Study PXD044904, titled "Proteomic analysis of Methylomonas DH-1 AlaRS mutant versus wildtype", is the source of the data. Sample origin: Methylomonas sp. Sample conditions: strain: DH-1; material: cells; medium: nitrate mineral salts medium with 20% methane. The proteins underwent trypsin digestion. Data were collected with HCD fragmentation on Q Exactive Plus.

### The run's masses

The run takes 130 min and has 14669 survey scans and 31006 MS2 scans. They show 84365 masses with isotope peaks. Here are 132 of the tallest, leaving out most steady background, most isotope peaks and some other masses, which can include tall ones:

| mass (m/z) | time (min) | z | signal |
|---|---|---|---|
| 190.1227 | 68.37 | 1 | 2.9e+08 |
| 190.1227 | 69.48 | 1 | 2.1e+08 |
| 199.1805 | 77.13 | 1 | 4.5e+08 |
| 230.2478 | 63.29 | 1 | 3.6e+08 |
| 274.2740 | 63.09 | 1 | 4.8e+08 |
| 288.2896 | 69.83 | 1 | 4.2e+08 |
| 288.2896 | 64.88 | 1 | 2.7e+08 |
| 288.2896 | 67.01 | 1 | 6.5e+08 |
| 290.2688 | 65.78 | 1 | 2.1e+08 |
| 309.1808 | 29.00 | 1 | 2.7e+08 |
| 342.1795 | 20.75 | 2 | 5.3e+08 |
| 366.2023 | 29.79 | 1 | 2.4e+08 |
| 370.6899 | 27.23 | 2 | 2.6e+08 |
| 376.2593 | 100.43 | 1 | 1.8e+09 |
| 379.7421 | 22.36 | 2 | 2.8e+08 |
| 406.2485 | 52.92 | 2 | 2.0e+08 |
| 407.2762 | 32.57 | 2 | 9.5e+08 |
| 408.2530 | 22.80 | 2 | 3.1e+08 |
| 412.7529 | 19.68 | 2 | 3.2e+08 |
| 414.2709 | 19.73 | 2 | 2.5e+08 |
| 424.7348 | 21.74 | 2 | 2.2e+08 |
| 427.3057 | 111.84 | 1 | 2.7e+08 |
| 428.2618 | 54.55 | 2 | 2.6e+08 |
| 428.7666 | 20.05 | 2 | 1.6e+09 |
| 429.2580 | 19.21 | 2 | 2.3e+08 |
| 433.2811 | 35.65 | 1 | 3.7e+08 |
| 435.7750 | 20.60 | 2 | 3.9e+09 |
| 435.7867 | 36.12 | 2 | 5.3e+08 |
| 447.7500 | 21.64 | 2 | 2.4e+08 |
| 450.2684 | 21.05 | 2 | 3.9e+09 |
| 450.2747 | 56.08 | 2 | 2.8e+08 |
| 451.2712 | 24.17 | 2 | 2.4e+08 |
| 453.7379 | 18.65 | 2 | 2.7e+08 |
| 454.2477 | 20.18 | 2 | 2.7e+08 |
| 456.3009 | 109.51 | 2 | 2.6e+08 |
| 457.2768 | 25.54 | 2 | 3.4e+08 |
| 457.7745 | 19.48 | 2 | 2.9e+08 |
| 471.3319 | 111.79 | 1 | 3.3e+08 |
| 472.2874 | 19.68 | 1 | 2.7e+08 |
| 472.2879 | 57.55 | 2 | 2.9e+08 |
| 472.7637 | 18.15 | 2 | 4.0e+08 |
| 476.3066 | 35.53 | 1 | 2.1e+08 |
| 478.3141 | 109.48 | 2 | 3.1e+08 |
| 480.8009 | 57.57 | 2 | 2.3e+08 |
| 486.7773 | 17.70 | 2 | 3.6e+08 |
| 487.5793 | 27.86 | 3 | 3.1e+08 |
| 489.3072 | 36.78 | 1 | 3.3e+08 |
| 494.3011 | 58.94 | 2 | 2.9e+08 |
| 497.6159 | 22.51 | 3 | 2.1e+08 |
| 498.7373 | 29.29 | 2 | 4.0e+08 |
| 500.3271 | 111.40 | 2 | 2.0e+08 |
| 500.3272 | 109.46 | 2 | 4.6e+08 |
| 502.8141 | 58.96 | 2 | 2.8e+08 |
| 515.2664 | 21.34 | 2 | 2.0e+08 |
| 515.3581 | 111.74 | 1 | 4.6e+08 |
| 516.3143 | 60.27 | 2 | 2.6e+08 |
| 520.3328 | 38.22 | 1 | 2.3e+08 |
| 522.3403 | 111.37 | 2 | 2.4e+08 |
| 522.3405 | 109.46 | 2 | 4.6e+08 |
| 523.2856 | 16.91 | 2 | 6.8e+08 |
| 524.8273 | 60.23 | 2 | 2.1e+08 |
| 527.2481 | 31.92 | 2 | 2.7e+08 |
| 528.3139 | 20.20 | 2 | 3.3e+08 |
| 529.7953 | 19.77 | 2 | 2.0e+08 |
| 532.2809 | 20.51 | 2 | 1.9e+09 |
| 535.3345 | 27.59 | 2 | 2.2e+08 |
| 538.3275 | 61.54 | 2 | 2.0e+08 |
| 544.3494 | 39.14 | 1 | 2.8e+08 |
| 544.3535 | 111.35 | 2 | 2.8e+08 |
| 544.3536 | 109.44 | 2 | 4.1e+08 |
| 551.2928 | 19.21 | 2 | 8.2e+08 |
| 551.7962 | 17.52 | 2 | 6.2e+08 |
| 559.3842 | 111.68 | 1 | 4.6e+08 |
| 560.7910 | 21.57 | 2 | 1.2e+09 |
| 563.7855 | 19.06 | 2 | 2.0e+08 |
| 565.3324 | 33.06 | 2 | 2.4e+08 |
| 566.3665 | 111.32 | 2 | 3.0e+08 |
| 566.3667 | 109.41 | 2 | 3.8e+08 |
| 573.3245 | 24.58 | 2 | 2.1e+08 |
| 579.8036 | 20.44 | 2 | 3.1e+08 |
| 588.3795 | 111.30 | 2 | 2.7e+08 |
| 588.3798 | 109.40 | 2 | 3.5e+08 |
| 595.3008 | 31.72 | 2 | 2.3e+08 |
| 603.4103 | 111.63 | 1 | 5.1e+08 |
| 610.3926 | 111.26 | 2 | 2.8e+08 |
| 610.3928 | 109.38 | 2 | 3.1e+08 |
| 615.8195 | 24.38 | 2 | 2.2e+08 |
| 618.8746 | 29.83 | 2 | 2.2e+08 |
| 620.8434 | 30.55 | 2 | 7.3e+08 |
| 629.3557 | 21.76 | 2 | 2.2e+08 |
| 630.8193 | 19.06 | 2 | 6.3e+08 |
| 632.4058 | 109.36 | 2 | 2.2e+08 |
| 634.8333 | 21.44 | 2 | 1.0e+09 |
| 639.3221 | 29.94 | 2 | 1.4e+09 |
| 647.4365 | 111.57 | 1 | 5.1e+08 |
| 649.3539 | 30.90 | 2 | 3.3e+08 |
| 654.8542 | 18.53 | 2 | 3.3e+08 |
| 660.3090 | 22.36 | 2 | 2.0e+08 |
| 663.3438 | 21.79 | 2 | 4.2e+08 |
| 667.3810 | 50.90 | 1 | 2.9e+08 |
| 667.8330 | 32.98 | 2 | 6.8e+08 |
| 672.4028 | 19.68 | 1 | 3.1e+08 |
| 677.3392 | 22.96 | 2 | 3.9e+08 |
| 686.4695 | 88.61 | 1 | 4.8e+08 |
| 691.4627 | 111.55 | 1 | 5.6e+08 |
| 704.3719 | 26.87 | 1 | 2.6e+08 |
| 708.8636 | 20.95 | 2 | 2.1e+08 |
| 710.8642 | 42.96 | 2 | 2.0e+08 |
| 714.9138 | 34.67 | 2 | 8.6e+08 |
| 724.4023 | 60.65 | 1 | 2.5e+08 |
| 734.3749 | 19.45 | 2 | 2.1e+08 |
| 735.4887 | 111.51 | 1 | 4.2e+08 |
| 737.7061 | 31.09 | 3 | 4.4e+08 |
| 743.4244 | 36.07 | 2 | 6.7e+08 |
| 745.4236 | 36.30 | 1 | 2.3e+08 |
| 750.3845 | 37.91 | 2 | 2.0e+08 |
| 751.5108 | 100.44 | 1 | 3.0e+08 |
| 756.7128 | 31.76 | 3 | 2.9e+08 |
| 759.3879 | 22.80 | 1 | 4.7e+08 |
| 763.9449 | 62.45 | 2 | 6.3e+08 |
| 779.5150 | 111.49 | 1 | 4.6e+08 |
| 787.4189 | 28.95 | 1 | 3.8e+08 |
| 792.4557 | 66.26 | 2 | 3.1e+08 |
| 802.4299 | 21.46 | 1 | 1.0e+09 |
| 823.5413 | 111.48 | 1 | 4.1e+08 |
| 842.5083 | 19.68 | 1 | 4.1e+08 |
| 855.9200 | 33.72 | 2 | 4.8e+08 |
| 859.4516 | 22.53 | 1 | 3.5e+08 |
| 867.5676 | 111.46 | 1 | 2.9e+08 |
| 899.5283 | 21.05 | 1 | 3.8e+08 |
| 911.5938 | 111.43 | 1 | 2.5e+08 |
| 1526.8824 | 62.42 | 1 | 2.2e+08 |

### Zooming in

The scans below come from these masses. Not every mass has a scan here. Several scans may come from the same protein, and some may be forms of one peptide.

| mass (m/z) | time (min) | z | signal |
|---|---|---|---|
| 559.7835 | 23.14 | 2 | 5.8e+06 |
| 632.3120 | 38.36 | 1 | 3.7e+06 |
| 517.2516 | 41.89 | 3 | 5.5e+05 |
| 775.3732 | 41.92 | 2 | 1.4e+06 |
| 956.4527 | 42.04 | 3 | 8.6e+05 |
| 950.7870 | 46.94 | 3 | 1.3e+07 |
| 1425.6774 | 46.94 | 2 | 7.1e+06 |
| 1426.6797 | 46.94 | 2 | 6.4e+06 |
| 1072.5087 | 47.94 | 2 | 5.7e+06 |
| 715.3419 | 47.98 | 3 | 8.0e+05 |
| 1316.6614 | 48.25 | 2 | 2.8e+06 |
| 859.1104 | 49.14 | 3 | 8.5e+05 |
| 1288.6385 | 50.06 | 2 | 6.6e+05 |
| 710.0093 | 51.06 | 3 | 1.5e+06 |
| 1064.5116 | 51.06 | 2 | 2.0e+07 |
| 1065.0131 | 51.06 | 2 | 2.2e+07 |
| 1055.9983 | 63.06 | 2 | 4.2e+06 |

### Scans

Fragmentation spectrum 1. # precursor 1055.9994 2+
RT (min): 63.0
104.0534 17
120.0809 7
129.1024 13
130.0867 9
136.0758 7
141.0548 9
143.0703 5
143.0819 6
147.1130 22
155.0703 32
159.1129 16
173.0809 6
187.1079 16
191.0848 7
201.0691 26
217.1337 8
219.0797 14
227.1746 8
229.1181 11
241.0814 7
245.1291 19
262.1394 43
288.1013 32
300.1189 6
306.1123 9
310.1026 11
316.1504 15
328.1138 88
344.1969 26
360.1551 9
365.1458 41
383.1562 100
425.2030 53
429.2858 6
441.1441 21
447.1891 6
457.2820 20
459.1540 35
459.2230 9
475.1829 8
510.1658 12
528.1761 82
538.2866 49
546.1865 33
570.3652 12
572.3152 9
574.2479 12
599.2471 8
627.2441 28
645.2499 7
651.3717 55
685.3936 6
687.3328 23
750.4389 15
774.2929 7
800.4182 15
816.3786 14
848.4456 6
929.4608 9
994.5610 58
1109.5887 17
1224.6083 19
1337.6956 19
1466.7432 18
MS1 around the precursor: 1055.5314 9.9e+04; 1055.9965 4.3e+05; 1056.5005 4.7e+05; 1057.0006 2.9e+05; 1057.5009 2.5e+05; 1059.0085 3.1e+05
Putative peptide: [-17.0265]-QESMSVELDDPFVLLYDK
Confidence: high, 99%
Identified fragments:
imm. M: 104.0534
imm. F: 120.0809
y(1)-H2O: 129.1024
y(1)-NH3: 130.0867
imm. Y: 136.0758
y(1): 147.1130
SV-CO internal: 159.1129
SV internal: 187.1079
SM-CO internal: 191.0848
SM-H2O internal: 201.0691
PF-CO internal: 217.1337
SM internal: 219.0797
LL internal: 227.1746
VE internal: 229.1181
b(2): 241.0814
PF internal: 245.1291
y(2): 262.1394
SMS-H2O internal: 288.1013
a(3): 300.1189
SMS internal: 306.1123
b(3)-H2O: 310.1026
SVE internal: 316.1504
b(3): 328.1138
PFV internal: 344.1969
DPF internal: 360.1551
y(3): 425.2030
b(4)-H2O: 441.1441
MSVE internal: 447.1891
PFVL internal: 457.2820
b(4): 459.1540
DPFV internal: 459.2230
DDPF internal: 475.1829
b(5)-H2O: 528.1761
y(4): 538.2866
b(5): 546.1865
PFVLL internal: 570.3652
b(6)-H2O: 627.2441
b(6): 645.2499
y(5): 651.3717
y(6): 750.4389
b(7): 774.2929
y(8): 994.5610
y(9): 1109.5887
y(10): 1224.6083
y(11): 1337.6956
y(12): 1466.7432

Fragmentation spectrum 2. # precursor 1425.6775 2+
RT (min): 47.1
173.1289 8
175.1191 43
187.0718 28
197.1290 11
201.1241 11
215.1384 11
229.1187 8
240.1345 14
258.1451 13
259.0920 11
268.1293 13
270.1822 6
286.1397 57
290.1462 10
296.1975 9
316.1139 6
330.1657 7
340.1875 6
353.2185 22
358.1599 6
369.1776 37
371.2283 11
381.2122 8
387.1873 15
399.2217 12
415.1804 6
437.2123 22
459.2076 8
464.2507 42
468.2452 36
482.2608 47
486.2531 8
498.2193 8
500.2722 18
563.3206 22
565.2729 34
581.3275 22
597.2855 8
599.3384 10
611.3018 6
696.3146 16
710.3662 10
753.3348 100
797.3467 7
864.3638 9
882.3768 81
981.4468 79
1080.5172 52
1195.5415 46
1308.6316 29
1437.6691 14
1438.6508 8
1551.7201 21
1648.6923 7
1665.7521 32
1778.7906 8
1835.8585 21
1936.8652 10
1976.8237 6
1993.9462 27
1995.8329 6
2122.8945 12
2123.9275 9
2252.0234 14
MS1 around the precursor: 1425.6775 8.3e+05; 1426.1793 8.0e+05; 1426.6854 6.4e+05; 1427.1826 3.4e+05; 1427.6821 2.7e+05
Putative peptide: EGVITVEEGTGLNNELDVVEGMQFDR
Confidence: high, 99%
Identified fragments:
TV-CO internal: 173.1289
y(1): 175.1191
b(2): 187.0718
IT-H2O internal: 197.1290
TV internal: 201.1241
IT internal: 215.1384
VE internal: 229.1187
a(3): 258.1451
EE internal: 259.0920
b(3)-H2O: 268.1293
GVI internal: 270.1822
b(3): 286.1397
y(2): 290.1462
EEG internal: 316.1139
TVE internal: 330.1657
VEE internal: 358.1599
a(4): 371.2283
b(4)-H2O: 381.2122
b(4): 399.2217
VEEG internal: 415.1804
y(3): 437.2123
TVEE internal: 459.2076
b(5)-H2O: 482.2608
b(5): 500.2722
y(4): 565.2729
b(6)-H2O: 581.3275
b(6): 599.3384
y(5): 696.3146
b(7)-H2O: 710.3662
y(6): 753.3348
y(7)-H2O: 864.3638
y(7): 882.3768
y(8): 981.4468
y(9): 1080.5172
y(10): 1195.5415
y(11): 1308.6316
y(12): 1437.6691
y(13): 1551.7201
y(14): 1665.7521
y(16): 1835.8585
y(18): 1993.9462
y(20): 2252.0234

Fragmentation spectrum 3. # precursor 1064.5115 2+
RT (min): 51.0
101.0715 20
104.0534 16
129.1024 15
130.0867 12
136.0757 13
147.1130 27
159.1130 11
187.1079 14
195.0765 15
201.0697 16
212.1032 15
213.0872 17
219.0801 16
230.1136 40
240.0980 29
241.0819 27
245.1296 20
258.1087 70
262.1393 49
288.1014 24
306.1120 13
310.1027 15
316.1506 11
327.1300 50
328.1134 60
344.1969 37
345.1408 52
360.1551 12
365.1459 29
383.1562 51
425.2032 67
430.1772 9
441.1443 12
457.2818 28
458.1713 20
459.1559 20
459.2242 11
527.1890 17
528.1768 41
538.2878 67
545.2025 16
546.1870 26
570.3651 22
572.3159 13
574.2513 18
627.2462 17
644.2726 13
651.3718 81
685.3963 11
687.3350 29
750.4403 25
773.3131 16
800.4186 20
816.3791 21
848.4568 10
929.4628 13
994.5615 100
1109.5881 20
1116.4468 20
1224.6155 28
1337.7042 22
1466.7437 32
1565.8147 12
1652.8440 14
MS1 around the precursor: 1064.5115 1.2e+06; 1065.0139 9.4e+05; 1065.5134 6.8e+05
Compared with scan 1, this peptide measures about 17.02 Da heavier. Recurring here: scan 1's y(4), y(5), y(6), y(8), y(9), y(10), y(11) and y(12). Moved by the same mass: scan 1's b(2) to 258.1087, b(3) to 345.1408.
Putative peptide: QESMSVELDDPFVLLYDK
Confidence: high, 99%
Identified fragments:
a(1): 101.0715
imm. M: 104.0534
y(1)-H2O: 129.1024
y(1)-NH3: 130.0867
imm. Y: 136.0757
y(1): 147.1130
SV-CO internal: 159.1130
SV internal: 187.1079
SM-H2O internal: 201.0697
DP internal: 213.0872
SM internal: 219.0801
a(2): 230.1136
b(2)-H2O: 240.0980
b(2)-NH3: 241.0819
PF internal: 245.1296
b(2): 258.1087
y(2): 262.1393
SMS-H2O internal: 288.1014
SMS internal: 306.1120
SVE internal: 316.1506
b(3)-H2O: 327.1300
b(3)-NH3: 328.1134
PFV internal: 344.1969
b(3): 345.1408
DPF internal: 360.1551
y(3): 425.2032
PFVL internal: 457.2818
b(4)-H2O: 458.1713
b(4)-NH3: 459.1559
DPFV internal: 459.2242
y(4): 538.2878
b(5)-H2O: 545.2025
b(5)-NH3: 546.1870
PFVLL internal: 570.3651
b(6)-H2O: 644.2726
y(5): 651.3718
y(6): 750.4403
b(7)-H2O: 773.3131
y(8): 994.5615
y(9): 1109.5881
b(10)-H2O: 1116.4468
y(10): 1224.6155
y(11): 1337.7042
y(12): 1466.7437
y(13): 1565.8147
y(14): 1652.8440

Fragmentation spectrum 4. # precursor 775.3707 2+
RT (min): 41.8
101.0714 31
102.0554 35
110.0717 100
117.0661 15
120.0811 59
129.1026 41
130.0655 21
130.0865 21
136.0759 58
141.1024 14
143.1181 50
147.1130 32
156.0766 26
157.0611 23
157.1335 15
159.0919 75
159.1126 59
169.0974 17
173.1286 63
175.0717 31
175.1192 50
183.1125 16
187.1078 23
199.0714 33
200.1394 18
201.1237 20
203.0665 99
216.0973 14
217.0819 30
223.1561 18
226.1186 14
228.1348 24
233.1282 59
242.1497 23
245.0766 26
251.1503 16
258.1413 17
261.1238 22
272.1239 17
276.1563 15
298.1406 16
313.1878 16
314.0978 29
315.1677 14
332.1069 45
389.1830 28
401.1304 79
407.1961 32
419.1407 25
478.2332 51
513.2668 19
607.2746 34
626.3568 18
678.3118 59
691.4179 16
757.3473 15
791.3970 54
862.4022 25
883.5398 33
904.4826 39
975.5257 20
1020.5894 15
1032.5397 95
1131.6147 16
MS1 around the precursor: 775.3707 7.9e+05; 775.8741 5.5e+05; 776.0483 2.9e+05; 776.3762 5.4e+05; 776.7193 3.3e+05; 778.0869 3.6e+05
Putative peptide: SDESVGAIIAEAMEK
Confidence: high, 99%
Identified fragments:
imm. E: 102.0554
y(1)-H2O: 129.1026
y(1)-NH3: 130.0865
y(1): 147.1130
a(2): 175.0717
b(2): 203.0665
VGA internal: 228.1348
GAI internal: 242.1497
AEA internal: 272.1239
y(2): 276.1563
b(3)-H2O: 314.0978
SVGA internal: 315.1677
b(3): 332.1069
y(3)-H2O: 389.1830
b(4)-H2O: 401.1304
y(3): 407.1961
b(4): 419.1407
y(4): 478.2332
y(5): 607.2746
y(6): 678.3118
y(7): 791.3970
y(8): 904.4826
y(9): 975.5257
y(10): 1032.5397
y(11): 1131.6147

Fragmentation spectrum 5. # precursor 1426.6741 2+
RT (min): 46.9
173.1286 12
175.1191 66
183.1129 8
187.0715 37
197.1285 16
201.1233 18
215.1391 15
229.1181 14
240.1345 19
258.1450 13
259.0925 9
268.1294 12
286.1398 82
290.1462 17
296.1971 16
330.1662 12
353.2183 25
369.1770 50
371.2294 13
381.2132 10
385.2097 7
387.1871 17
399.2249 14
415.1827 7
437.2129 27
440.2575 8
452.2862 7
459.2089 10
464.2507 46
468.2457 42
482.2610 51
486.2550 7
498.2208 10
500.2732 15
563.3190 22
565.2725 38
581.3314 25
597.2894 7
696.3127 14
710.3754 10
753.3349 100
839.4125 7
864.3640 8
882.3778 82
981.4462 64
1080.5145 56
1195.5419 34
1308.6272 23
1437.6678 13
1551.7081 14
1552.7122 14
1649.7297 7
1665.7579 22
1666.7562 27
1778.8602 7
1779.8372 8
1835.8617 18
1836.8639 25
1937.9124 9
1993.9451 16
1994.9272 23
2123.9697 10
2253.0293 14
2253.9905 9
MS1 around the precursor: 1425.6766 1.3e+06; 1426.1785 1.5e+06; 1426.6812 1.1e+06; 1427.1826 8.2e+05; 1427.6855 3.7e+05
Putative peptide: EGVITVEEGTGLN[+0.9840]NELDVVEGMQFDR with an M+1 precursor
Confidence: low, 50%
Next best: EGVITVEEGTGLNN[+0.9840]ELDVVEGMQFDR with an M+1 precursor, very low, 30%; EGVITVEEGTGLNNELDVVEGMQFDR with an M+2 precursor, very low, 5%
Identified fragments, assuming the first:
TV-CO internal: 173.1286
y(1): 175.1191
TV-H2O internal: 183.1129
b(2): 187.0715
IT-H2O internal: 197.1285
TV internal: 201.1233
IT internal: 215.1391
VE internal: 229.1181
a(3): 258.1450
EE internal: 259.0925
b(3)-H2O: 268.1294
b(3): 286.1398
y(2): 290.1462
TVE internal: 330.1662
a(4): 371.2294
b(4)-H2O: 381.2132
VVEG internal: 385.2097
TGLN[+0.9840] internal: 387.1871
b(4): 399.2249
VEEG internal: 415.1827
y(3): 437.2129
TVEE internal: 459.2089
b(5)-H2O: 482.2610
b(5): 500.2732
y(4): 565.2725
b(6)-H2O: 581.3314
y(5): 696.3127
b(7)-H2O: 710.3754
y(6): 753.3349
b(8)-H2O: 839.4125
y(7)-H2O: 864.3640
y(7): 882.3778
y(8): 981.4462
y(9): 1080.5145
y(10): 1195.5419
y(11): 1308.6272
y(12): 1437.6678
y(13): 1551.7081
y(13) isotope: 1552.7122
y(14)-NH3: 1649.7297
y(14): 1666.7562
y(15): 1779.8372
y(16): 1836.8639
y(17): 1937.9124
y(18): 1994.9272
y(19): 2123.9697

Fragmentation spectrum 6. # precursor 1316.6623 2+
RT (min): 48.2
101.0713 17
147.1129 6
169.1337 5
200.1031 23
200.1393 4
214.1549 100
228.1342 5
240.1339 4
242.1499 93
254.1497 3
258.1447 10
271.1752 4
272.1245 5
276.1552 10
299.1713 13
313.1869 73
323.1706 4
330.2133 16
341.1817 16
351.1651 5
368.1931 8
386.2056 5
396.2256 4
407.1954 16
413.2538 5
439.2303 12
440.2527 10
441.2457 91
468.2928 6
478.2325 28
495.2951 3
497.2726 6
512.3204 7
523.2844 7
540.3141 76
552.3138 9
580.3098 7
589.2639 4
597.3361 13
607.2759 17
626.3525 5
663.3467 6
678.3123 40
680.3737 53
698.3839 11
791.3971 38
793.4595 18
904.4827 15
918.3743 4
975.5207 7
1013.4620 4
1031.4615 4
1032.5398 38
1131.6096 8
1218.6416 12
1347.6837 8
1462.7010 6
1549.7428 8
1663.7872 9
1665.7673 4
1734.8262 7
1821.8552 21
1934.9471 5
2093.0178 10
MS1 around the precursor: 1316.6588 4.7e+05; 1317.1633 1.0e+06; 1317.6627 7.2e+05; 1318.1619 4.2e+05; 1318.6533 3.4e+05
Compared with scan 4, this peptide measures about 1082.58 Da heavier. The peaks in common include scan 4's y(4), y(5), y(6), y(7), y(8), y(9), y(10) and y(11).
Putative peptide: [+57.0215]-AIAQVGTISANSDESVGAIIAEAMEK
Confidence: medium, 75%
Identified fragments:
a(1): 101.0713
y(1): 147.1129
AQ internal: 200.1031
QV-CO internal: 200.1393
a(2): 214.1549
QV internal: 228.1342
b(2): 242.1499
y(2)-H2O: 258.1447
AEA internal: 272.1245
y(2): 276.1552
AQV internal: 299.1713
b(3): 313.1869
QVGT internal: 386.2056
y(3): 407.1954
a(4): 413.2538
b(4): 441.2457
y(4): 478.2325
a(5): 512.3204
b(5)-NH3: 523.2844
b(5): 540.3141
b(6)-NH3: 580.3098
y(5)-H2O: 589.2639
b(6): 597.3361
y(5): 607.2759
y(6): 678.3123
b(7)-H2O: 680.3737
b(7): 698.3839
y(7): 791.3971
b(8)-H2O: 793.4595
y(8): 904.4827
y(9): 975.5207
y(10): 1032.5398
y(11): 1131.6096
y(12): 1218.6416
y(13): 1347.6837
y(14): 1462.7010
y(15): 1549.7428
y(16): 1663.7872
y(17): 1734.8262
y(18): 1821.8552
y(19): 1934.9471
y(21): 2093.0178

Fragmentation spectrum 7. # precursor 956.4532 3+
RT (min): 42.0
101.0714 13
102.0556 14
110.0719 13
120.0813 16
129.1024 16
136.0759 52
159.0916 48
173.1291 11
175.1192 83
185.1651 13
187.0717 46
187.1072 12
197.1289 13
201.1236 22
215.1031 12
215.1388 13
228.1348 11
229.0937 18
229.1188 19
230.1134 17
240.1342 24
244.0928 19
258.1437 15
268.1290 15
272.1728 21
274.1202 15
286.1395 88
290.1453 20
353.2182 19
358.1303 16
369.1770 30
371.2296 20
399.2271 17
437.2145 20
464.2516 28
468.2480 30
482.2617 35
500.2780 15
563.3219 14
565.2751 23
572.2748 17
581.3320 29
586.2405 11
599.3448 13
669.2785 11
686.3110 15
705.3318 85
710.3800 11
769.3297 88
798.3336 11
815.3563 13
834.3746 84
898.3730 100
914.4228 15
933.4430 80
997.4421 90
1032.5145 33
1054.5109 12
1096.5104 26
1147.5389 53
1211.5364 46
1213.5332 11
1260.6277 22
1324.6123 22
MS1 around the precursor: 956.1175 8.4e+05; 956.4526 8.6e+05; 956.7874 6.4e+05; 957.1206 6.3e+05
Putative peptide: EGVITVEEGTGLNNELDVVEGM[+15.9949]QFDR with an M+1 precursor
Confidence: fairly high, 90%
Next best: EGVITVEEGTGLENDLDVVEGM[+15.9949]QFDR, very low, 5%
Identified fragments, assuming the first:
imm. Q: 101.0714
a(1): 102.0556
imm. F: 120.0813
TV-CO internal: 173.1291
y(1): 175.1192
b(2): 187.0717
DV-CO internal: 187.1072
IT-H2O internal: 197.1289
TV internal: 201.1236
DV internal: 215.1031
IT internal: 215.1388
LN internal: 228.1348
NN internal: 229.0937
VE internal: 229.1188
NE internal: 244.0928
a(3): 258.1437
b(3)-H2O: 268.1290
b(3): 286.1395
y(2): 290.1453
a(4): 371.2296
b(4): 399.2271
y(3): 437.2145
b(5)-H2O: 482.2617
y(4): 565.2751
b(6)-H2O: 581.3320
b(6): 599.3448
y(6)-CH4SO: 705.3318
y(6): 769.3297
y(7)-CH4SO: 834.3746
y(7): 898.3730
y(8)-CH4SO: 933.4430
y(8): 997.4421
y(9)-CH4SO: 1032.5145
b(11)-H2O: 1054.5109
y(9): 1096.5104
y(10)-CH4SO: 1147.5389
y(10): 1211.5364
y(11)-CH4SO: 1260.6277
y(11): 1324.6123

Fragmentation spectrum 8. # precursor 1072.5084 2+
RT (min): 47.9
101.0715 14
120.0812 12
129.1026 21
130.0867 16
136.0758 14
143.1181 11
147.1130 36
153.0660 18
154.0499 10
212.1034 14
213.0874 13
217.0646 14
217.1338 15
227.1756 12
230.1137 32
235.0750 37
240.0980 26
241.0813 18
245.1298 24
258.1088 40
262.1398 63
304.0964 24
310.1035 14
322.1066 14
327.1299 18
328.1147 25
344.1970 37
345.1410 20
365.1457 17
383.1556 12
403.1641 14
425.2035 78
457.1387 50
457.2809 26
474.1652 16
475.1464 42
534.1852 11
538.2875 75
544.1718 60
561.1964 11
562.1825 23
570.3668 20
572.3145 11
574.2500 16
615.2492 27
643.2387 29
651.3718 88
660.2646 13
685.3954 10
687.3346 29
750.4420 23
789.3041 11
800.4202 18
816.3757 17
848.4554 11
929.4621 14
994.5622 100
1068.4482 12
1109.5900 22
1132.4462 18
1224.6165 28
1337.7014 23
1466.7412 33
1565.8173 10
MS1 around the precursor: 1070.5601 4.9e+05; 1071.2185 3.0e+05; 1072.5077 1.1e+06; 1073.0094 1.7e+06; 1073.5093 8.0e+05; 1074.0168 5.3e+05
Compared with scan 3, this peptide measures about 15.99 Da heavier. The peaks in common include that scan's y(5), y(6), y(8), y(9), y(10), y(11), y(12) and y(13).
Putative peptide: QESM[+15.9949]SVELDDPFVLLYDK
Confidence: high, 99%
Identified fragments:
a(1): 101.0715
imm. F: 120.0812
y(1)-H2O: 129.1026
y(1)-NH3: 130.0867
imm. Y: 136.0758
y(1): 147.1130
DP internal: 213.0874
SM[+15.9949]-H2O internal: 217.0646
PF-CO internal: 217.1338
LL internal: 227.1756
a(2): 230.1137
SM[+15.9949] internal: 235.0750
b(2)-H2O: 240.0980
b(2)-NH3: 241.0813
PF internal: 245.1298
b(2): 258.1088
y(2): 262.1398
SM[+15.9949]S-H2O internal: 304.0964
SM[+15.9949]S internal: 322.1066
b(3)-H2O: 327.1299
b(3)-NH3: 328.1147
PFV internal: 344.1970
b(3): 345.1410
y(3): 425.2035
PFVL internal: 457.2809
b(4)-H2O: 474.1652
b(4)-NH3: 475.1464
y(4): 538.2875
b(5)-H2O: 561.1964
b(5)-NH3: 562.1825
PFVLL internal: 570.3668
y(5): 651.3718
b(6)-H2O: 660.2646
y(6): 750.4420
b(7)-H2O: 789.3041
y(8): 994.5622
y(9): 1109.5900
b(10)-H2O: 1132.4462
y(10): 1224.6165
y(11): 1337.7014
y(12): 1466.7412
y(13): 1565.8173

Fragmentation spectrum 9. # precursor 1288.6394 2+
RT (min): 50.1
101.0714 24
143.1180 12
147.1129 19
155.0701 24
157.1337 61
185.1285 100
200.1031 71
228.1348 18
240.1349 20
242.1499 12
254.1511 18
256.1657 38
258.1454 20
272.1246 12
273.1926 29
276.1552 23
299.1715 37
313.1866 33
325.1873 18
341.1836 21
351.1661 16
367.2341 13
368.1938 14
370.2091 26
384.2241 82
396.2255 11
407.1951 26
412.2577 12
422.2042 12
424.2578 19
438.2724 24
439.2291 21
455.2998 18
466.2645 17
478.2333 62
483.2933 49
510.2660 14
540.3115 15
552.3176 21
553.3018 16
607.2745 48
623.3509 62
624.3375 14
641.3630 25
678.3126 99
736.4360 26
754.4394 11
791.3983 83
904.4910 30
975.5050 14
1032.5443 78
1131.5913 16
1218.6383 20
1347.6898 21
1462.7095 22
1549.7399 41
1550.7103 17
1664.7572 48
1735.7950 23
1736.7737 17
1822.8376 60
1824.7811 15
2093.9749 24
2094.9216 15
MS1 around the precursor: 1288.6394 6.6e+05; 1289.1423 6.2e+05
Compared with scan 4, the neutral mass is about 1026.54 Da heavier. Recurring here: that scan's y(2), y(3), y(4), y(5), y(6), y(7), y(8) and y(10).
Putative peptide: AIAQVGTISAN[+0.9840]SDESVGAIIAEAMEK
Confidence: high, 98%
Identified fragments:
imm. Q: 101.0714
y(1): 147.1129
a(2): 157.1337
b(2): 185.1285
AQ internal: 200.1031
QV internal: 228.1348
GAI internal: 242.1499
b(3): 256.1657
y(2)-H2O: 258.1454
AEA internal: 272.1246
y(2): 276.1552
AQV internal: 299.1715
IAQ internal: 313.1866
b(4): 384.2241
y(3): 407.1951
IAQV internal: 412.2577
a(5): 455.2998
b(5)-NH3: 466.2645
y(4): 478.2333
b(5): 483.2933
b(6): 540.3115
y(5): 607.2745
b(7)-H2O: 623.3509
b(7)-NH3: 624.3375
b(7): 641.3630
y(6): 678.3126
b(8)-H2O: 736.4360
b(8): 754.4394
y(7): 791.3983
y(8): 904.4910
y(10): 1032.5443
y(12): 1218.6383
y(13): 1347.6898
y(14): 1462.7095
y(15): 1549.7399
y(16): 1664.7572
y(17): 1735.7950
y(18): 1822.8376
y(21): 2093.9749

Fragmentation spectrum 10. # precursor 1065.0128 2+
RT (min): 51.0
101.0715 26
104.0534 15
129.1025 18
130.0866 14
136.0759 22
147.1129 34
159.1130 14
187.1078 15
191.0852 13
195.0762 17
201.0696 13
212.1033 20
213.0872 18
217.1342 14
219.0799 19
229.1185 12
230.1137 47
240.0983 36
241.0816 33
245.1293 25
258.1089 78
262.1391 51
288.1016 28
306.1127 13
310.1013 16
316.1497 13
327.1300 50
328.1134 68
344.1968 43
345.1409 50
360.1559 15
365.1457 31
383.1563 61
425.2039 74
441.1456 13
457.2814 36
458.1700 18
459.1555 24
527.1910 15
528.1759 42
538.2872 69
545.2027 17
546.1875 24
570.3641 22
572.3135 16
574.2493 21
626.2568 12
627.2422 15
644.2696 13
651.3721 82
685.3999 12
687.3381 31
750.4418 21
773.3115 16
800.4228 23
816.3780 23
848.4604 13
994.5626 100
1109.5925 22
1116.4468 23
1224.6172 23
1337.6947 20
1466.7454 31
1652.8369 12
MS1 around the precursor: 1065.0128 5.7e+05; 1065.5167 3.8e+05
Putative peptide: QESMSVELDDPFVLLYDK with an M+1 precursor
Confidence: high, 99%
Identified fragments:
a(1): 101.0715
imm. M: 104.0534
y(1)-H2O: 129.1025
y(1)-NH3: 130.0866
imm. Y: 136.0759
y(1): 147.1129
SV-CO internal: 159.1130
SV internal: 187.1078
SM-CO internal: 191.0852
SM-H2O internal: 201.0696
DP internal: 213.0872
PF-CO internal: 217.1342
SM internal: 219.0799
VE internal: 229.1185
a(2): 230.1137
b(2)-H2O: 240.0983
b(2)-NH3: 241.0816
PF internal: 245.1293
b(2): 258.1089
y(2): 262.1391
SMS-H2O internal: 288.1016
SMS internal: 306.1127
SVE internal: 316.1497
b(3)-H2O: 327.1300
b(3)-NH3: 328.1134
PFV internal: 344.1968
b(3): 345.1409
DPF internal: 360.1559
y(3): 425.2039
PFVL internal: 457.2814
b(4)-H2O: 458.1700
b(4)-NH3: 459.1555
y(4): 538.2872
b(5)-H2O: 545.2027
b(5)-NH3: 546.1875
PFVLL internal: 570.3641
b(6)-H2O: 644.2696
y(5): 651.3721
y(6): 750.4418
b(7)-H2O: 773.3115
y(8): 994.5626
y(9): 1109.5925
b(10)-H2O: 1116.4468
y(10): 1224.6172
y(11): 1337.6947
y(12): 1466.7454
y(14): 1652.8369

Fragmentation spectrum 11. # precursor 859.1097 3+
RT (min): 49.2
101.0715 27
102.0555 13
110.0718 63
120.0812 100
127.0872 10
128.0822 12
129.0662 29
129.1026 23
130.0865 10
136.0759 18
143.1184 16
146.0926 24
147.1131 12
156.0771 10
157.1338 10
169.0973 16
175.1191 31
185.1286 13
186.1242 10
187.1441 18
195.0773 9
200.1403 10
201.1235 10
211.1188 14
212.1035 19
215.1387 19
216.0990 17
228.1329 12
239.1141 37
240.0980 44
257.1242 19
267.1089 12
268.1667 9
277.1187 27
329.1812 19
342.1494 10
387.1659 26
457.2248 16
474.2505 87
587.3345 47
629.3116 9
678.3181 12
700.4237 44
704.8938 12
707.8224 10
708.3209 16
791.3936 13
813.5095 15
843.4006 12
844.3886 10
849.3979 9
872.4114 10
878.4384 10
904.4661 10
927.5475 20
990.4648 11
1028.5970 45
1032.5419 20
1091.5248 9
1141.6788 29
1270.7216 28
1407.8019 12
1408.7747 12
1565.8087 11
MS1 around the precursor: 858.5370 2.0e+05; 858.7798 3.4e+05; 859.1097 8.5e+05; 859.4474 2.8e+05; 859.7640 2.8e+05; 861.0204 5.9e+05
Against scan 9, the neutral mass is about 0.96 Da lighter. Shared peaks include scan 9's b(2), y(1), y(6), y(7) and y(10).
Putative peptide: AIAQVGTISANSDESVGAIIAEAMEK
Confidence: low, 60%
Identified fragments:
imm. Q: 101.0715
imm. E: 102.0555
y(1)-H2O: 129.1026
y(1)-NH3: 130.0865
y(1): 147.1131
a(2): 157.1338
b(2): 185.1286
y(6): 678.3181
y(7): 791.3936
y(8): 904.4661
y(10): 1032.5419

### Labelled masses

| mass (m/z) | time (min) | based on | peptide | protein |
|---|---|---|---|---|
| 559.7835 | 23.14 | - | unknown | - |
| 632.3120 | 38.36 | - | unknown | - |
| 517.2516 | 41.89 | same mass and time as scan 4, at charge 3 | SDESVGAIIAEAMEK | groEL |
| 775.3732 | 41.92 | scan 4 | SDESVGAIIAEAMEK | groEL |
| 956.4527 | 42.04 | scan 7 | EGVITVEEGTGLNNELDVVEGM[+15.9949]QFDR with an M+1 precursor | groEL |
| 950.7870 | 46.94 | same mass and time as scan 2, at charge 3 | EGVITVEEGTGLNNELDVVEGMQFDR | groEL |
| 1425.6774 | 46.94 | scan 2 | EGVITVEEGTGLNNELDVVEGMQFDR | groEL |
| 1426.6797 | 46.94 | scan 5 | EGVITVEEGTGLN[+0.9840]NELDVVEGMQFDR with an M+1 precursor (uncertain) | groEL |
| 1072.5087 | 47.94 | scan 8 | QESM[+15.9949]SVELDDPFVLLYDK | groEL |
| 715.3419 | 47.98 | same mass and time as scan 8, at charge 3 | QESM[+15.9949]SVELDDPFVLLYDK | groEL |
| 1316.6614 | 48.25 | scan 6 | [+57.0215]-AIAQVGTISANSDESVGAIIAEAMEK (uncertain) | groEL, if the peptide is right |
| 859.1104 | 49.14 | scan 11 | AIAQVGTISANSDESVGAIIAEAMEK (uncertain) | groEL, if the peptide is right |
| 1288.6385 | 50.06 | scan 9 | AIAQVGTISAN[+0.9840]SDESVGAIIAEAMEK | groEL |
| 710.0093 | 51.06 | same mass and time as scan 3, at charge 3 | QESMSVELDDPFVLLYDK | groEL |
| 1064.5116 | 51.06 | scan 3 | QESMSVELDDPFVLLYDK | groEL |
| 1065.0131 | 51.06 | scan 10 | QESMSVELDDPFVLLYDK with an M+1 precursor | groEL |
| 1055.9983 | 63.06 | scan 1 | [-17.0265]-QESMSVELDDPFVLLYDK | groEL |

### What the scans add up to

- Scans 1, 2, 3, 4, 5, 7, 8, 9 and 10: 4 peptides of Chaperonin GroEL (groEL, A0A177N0W5, Methylomonas koyamae). These scans cover residues 143-168, 172-197 and 208-225 of its 546 residues. Scans 6 and 11 may belong here too.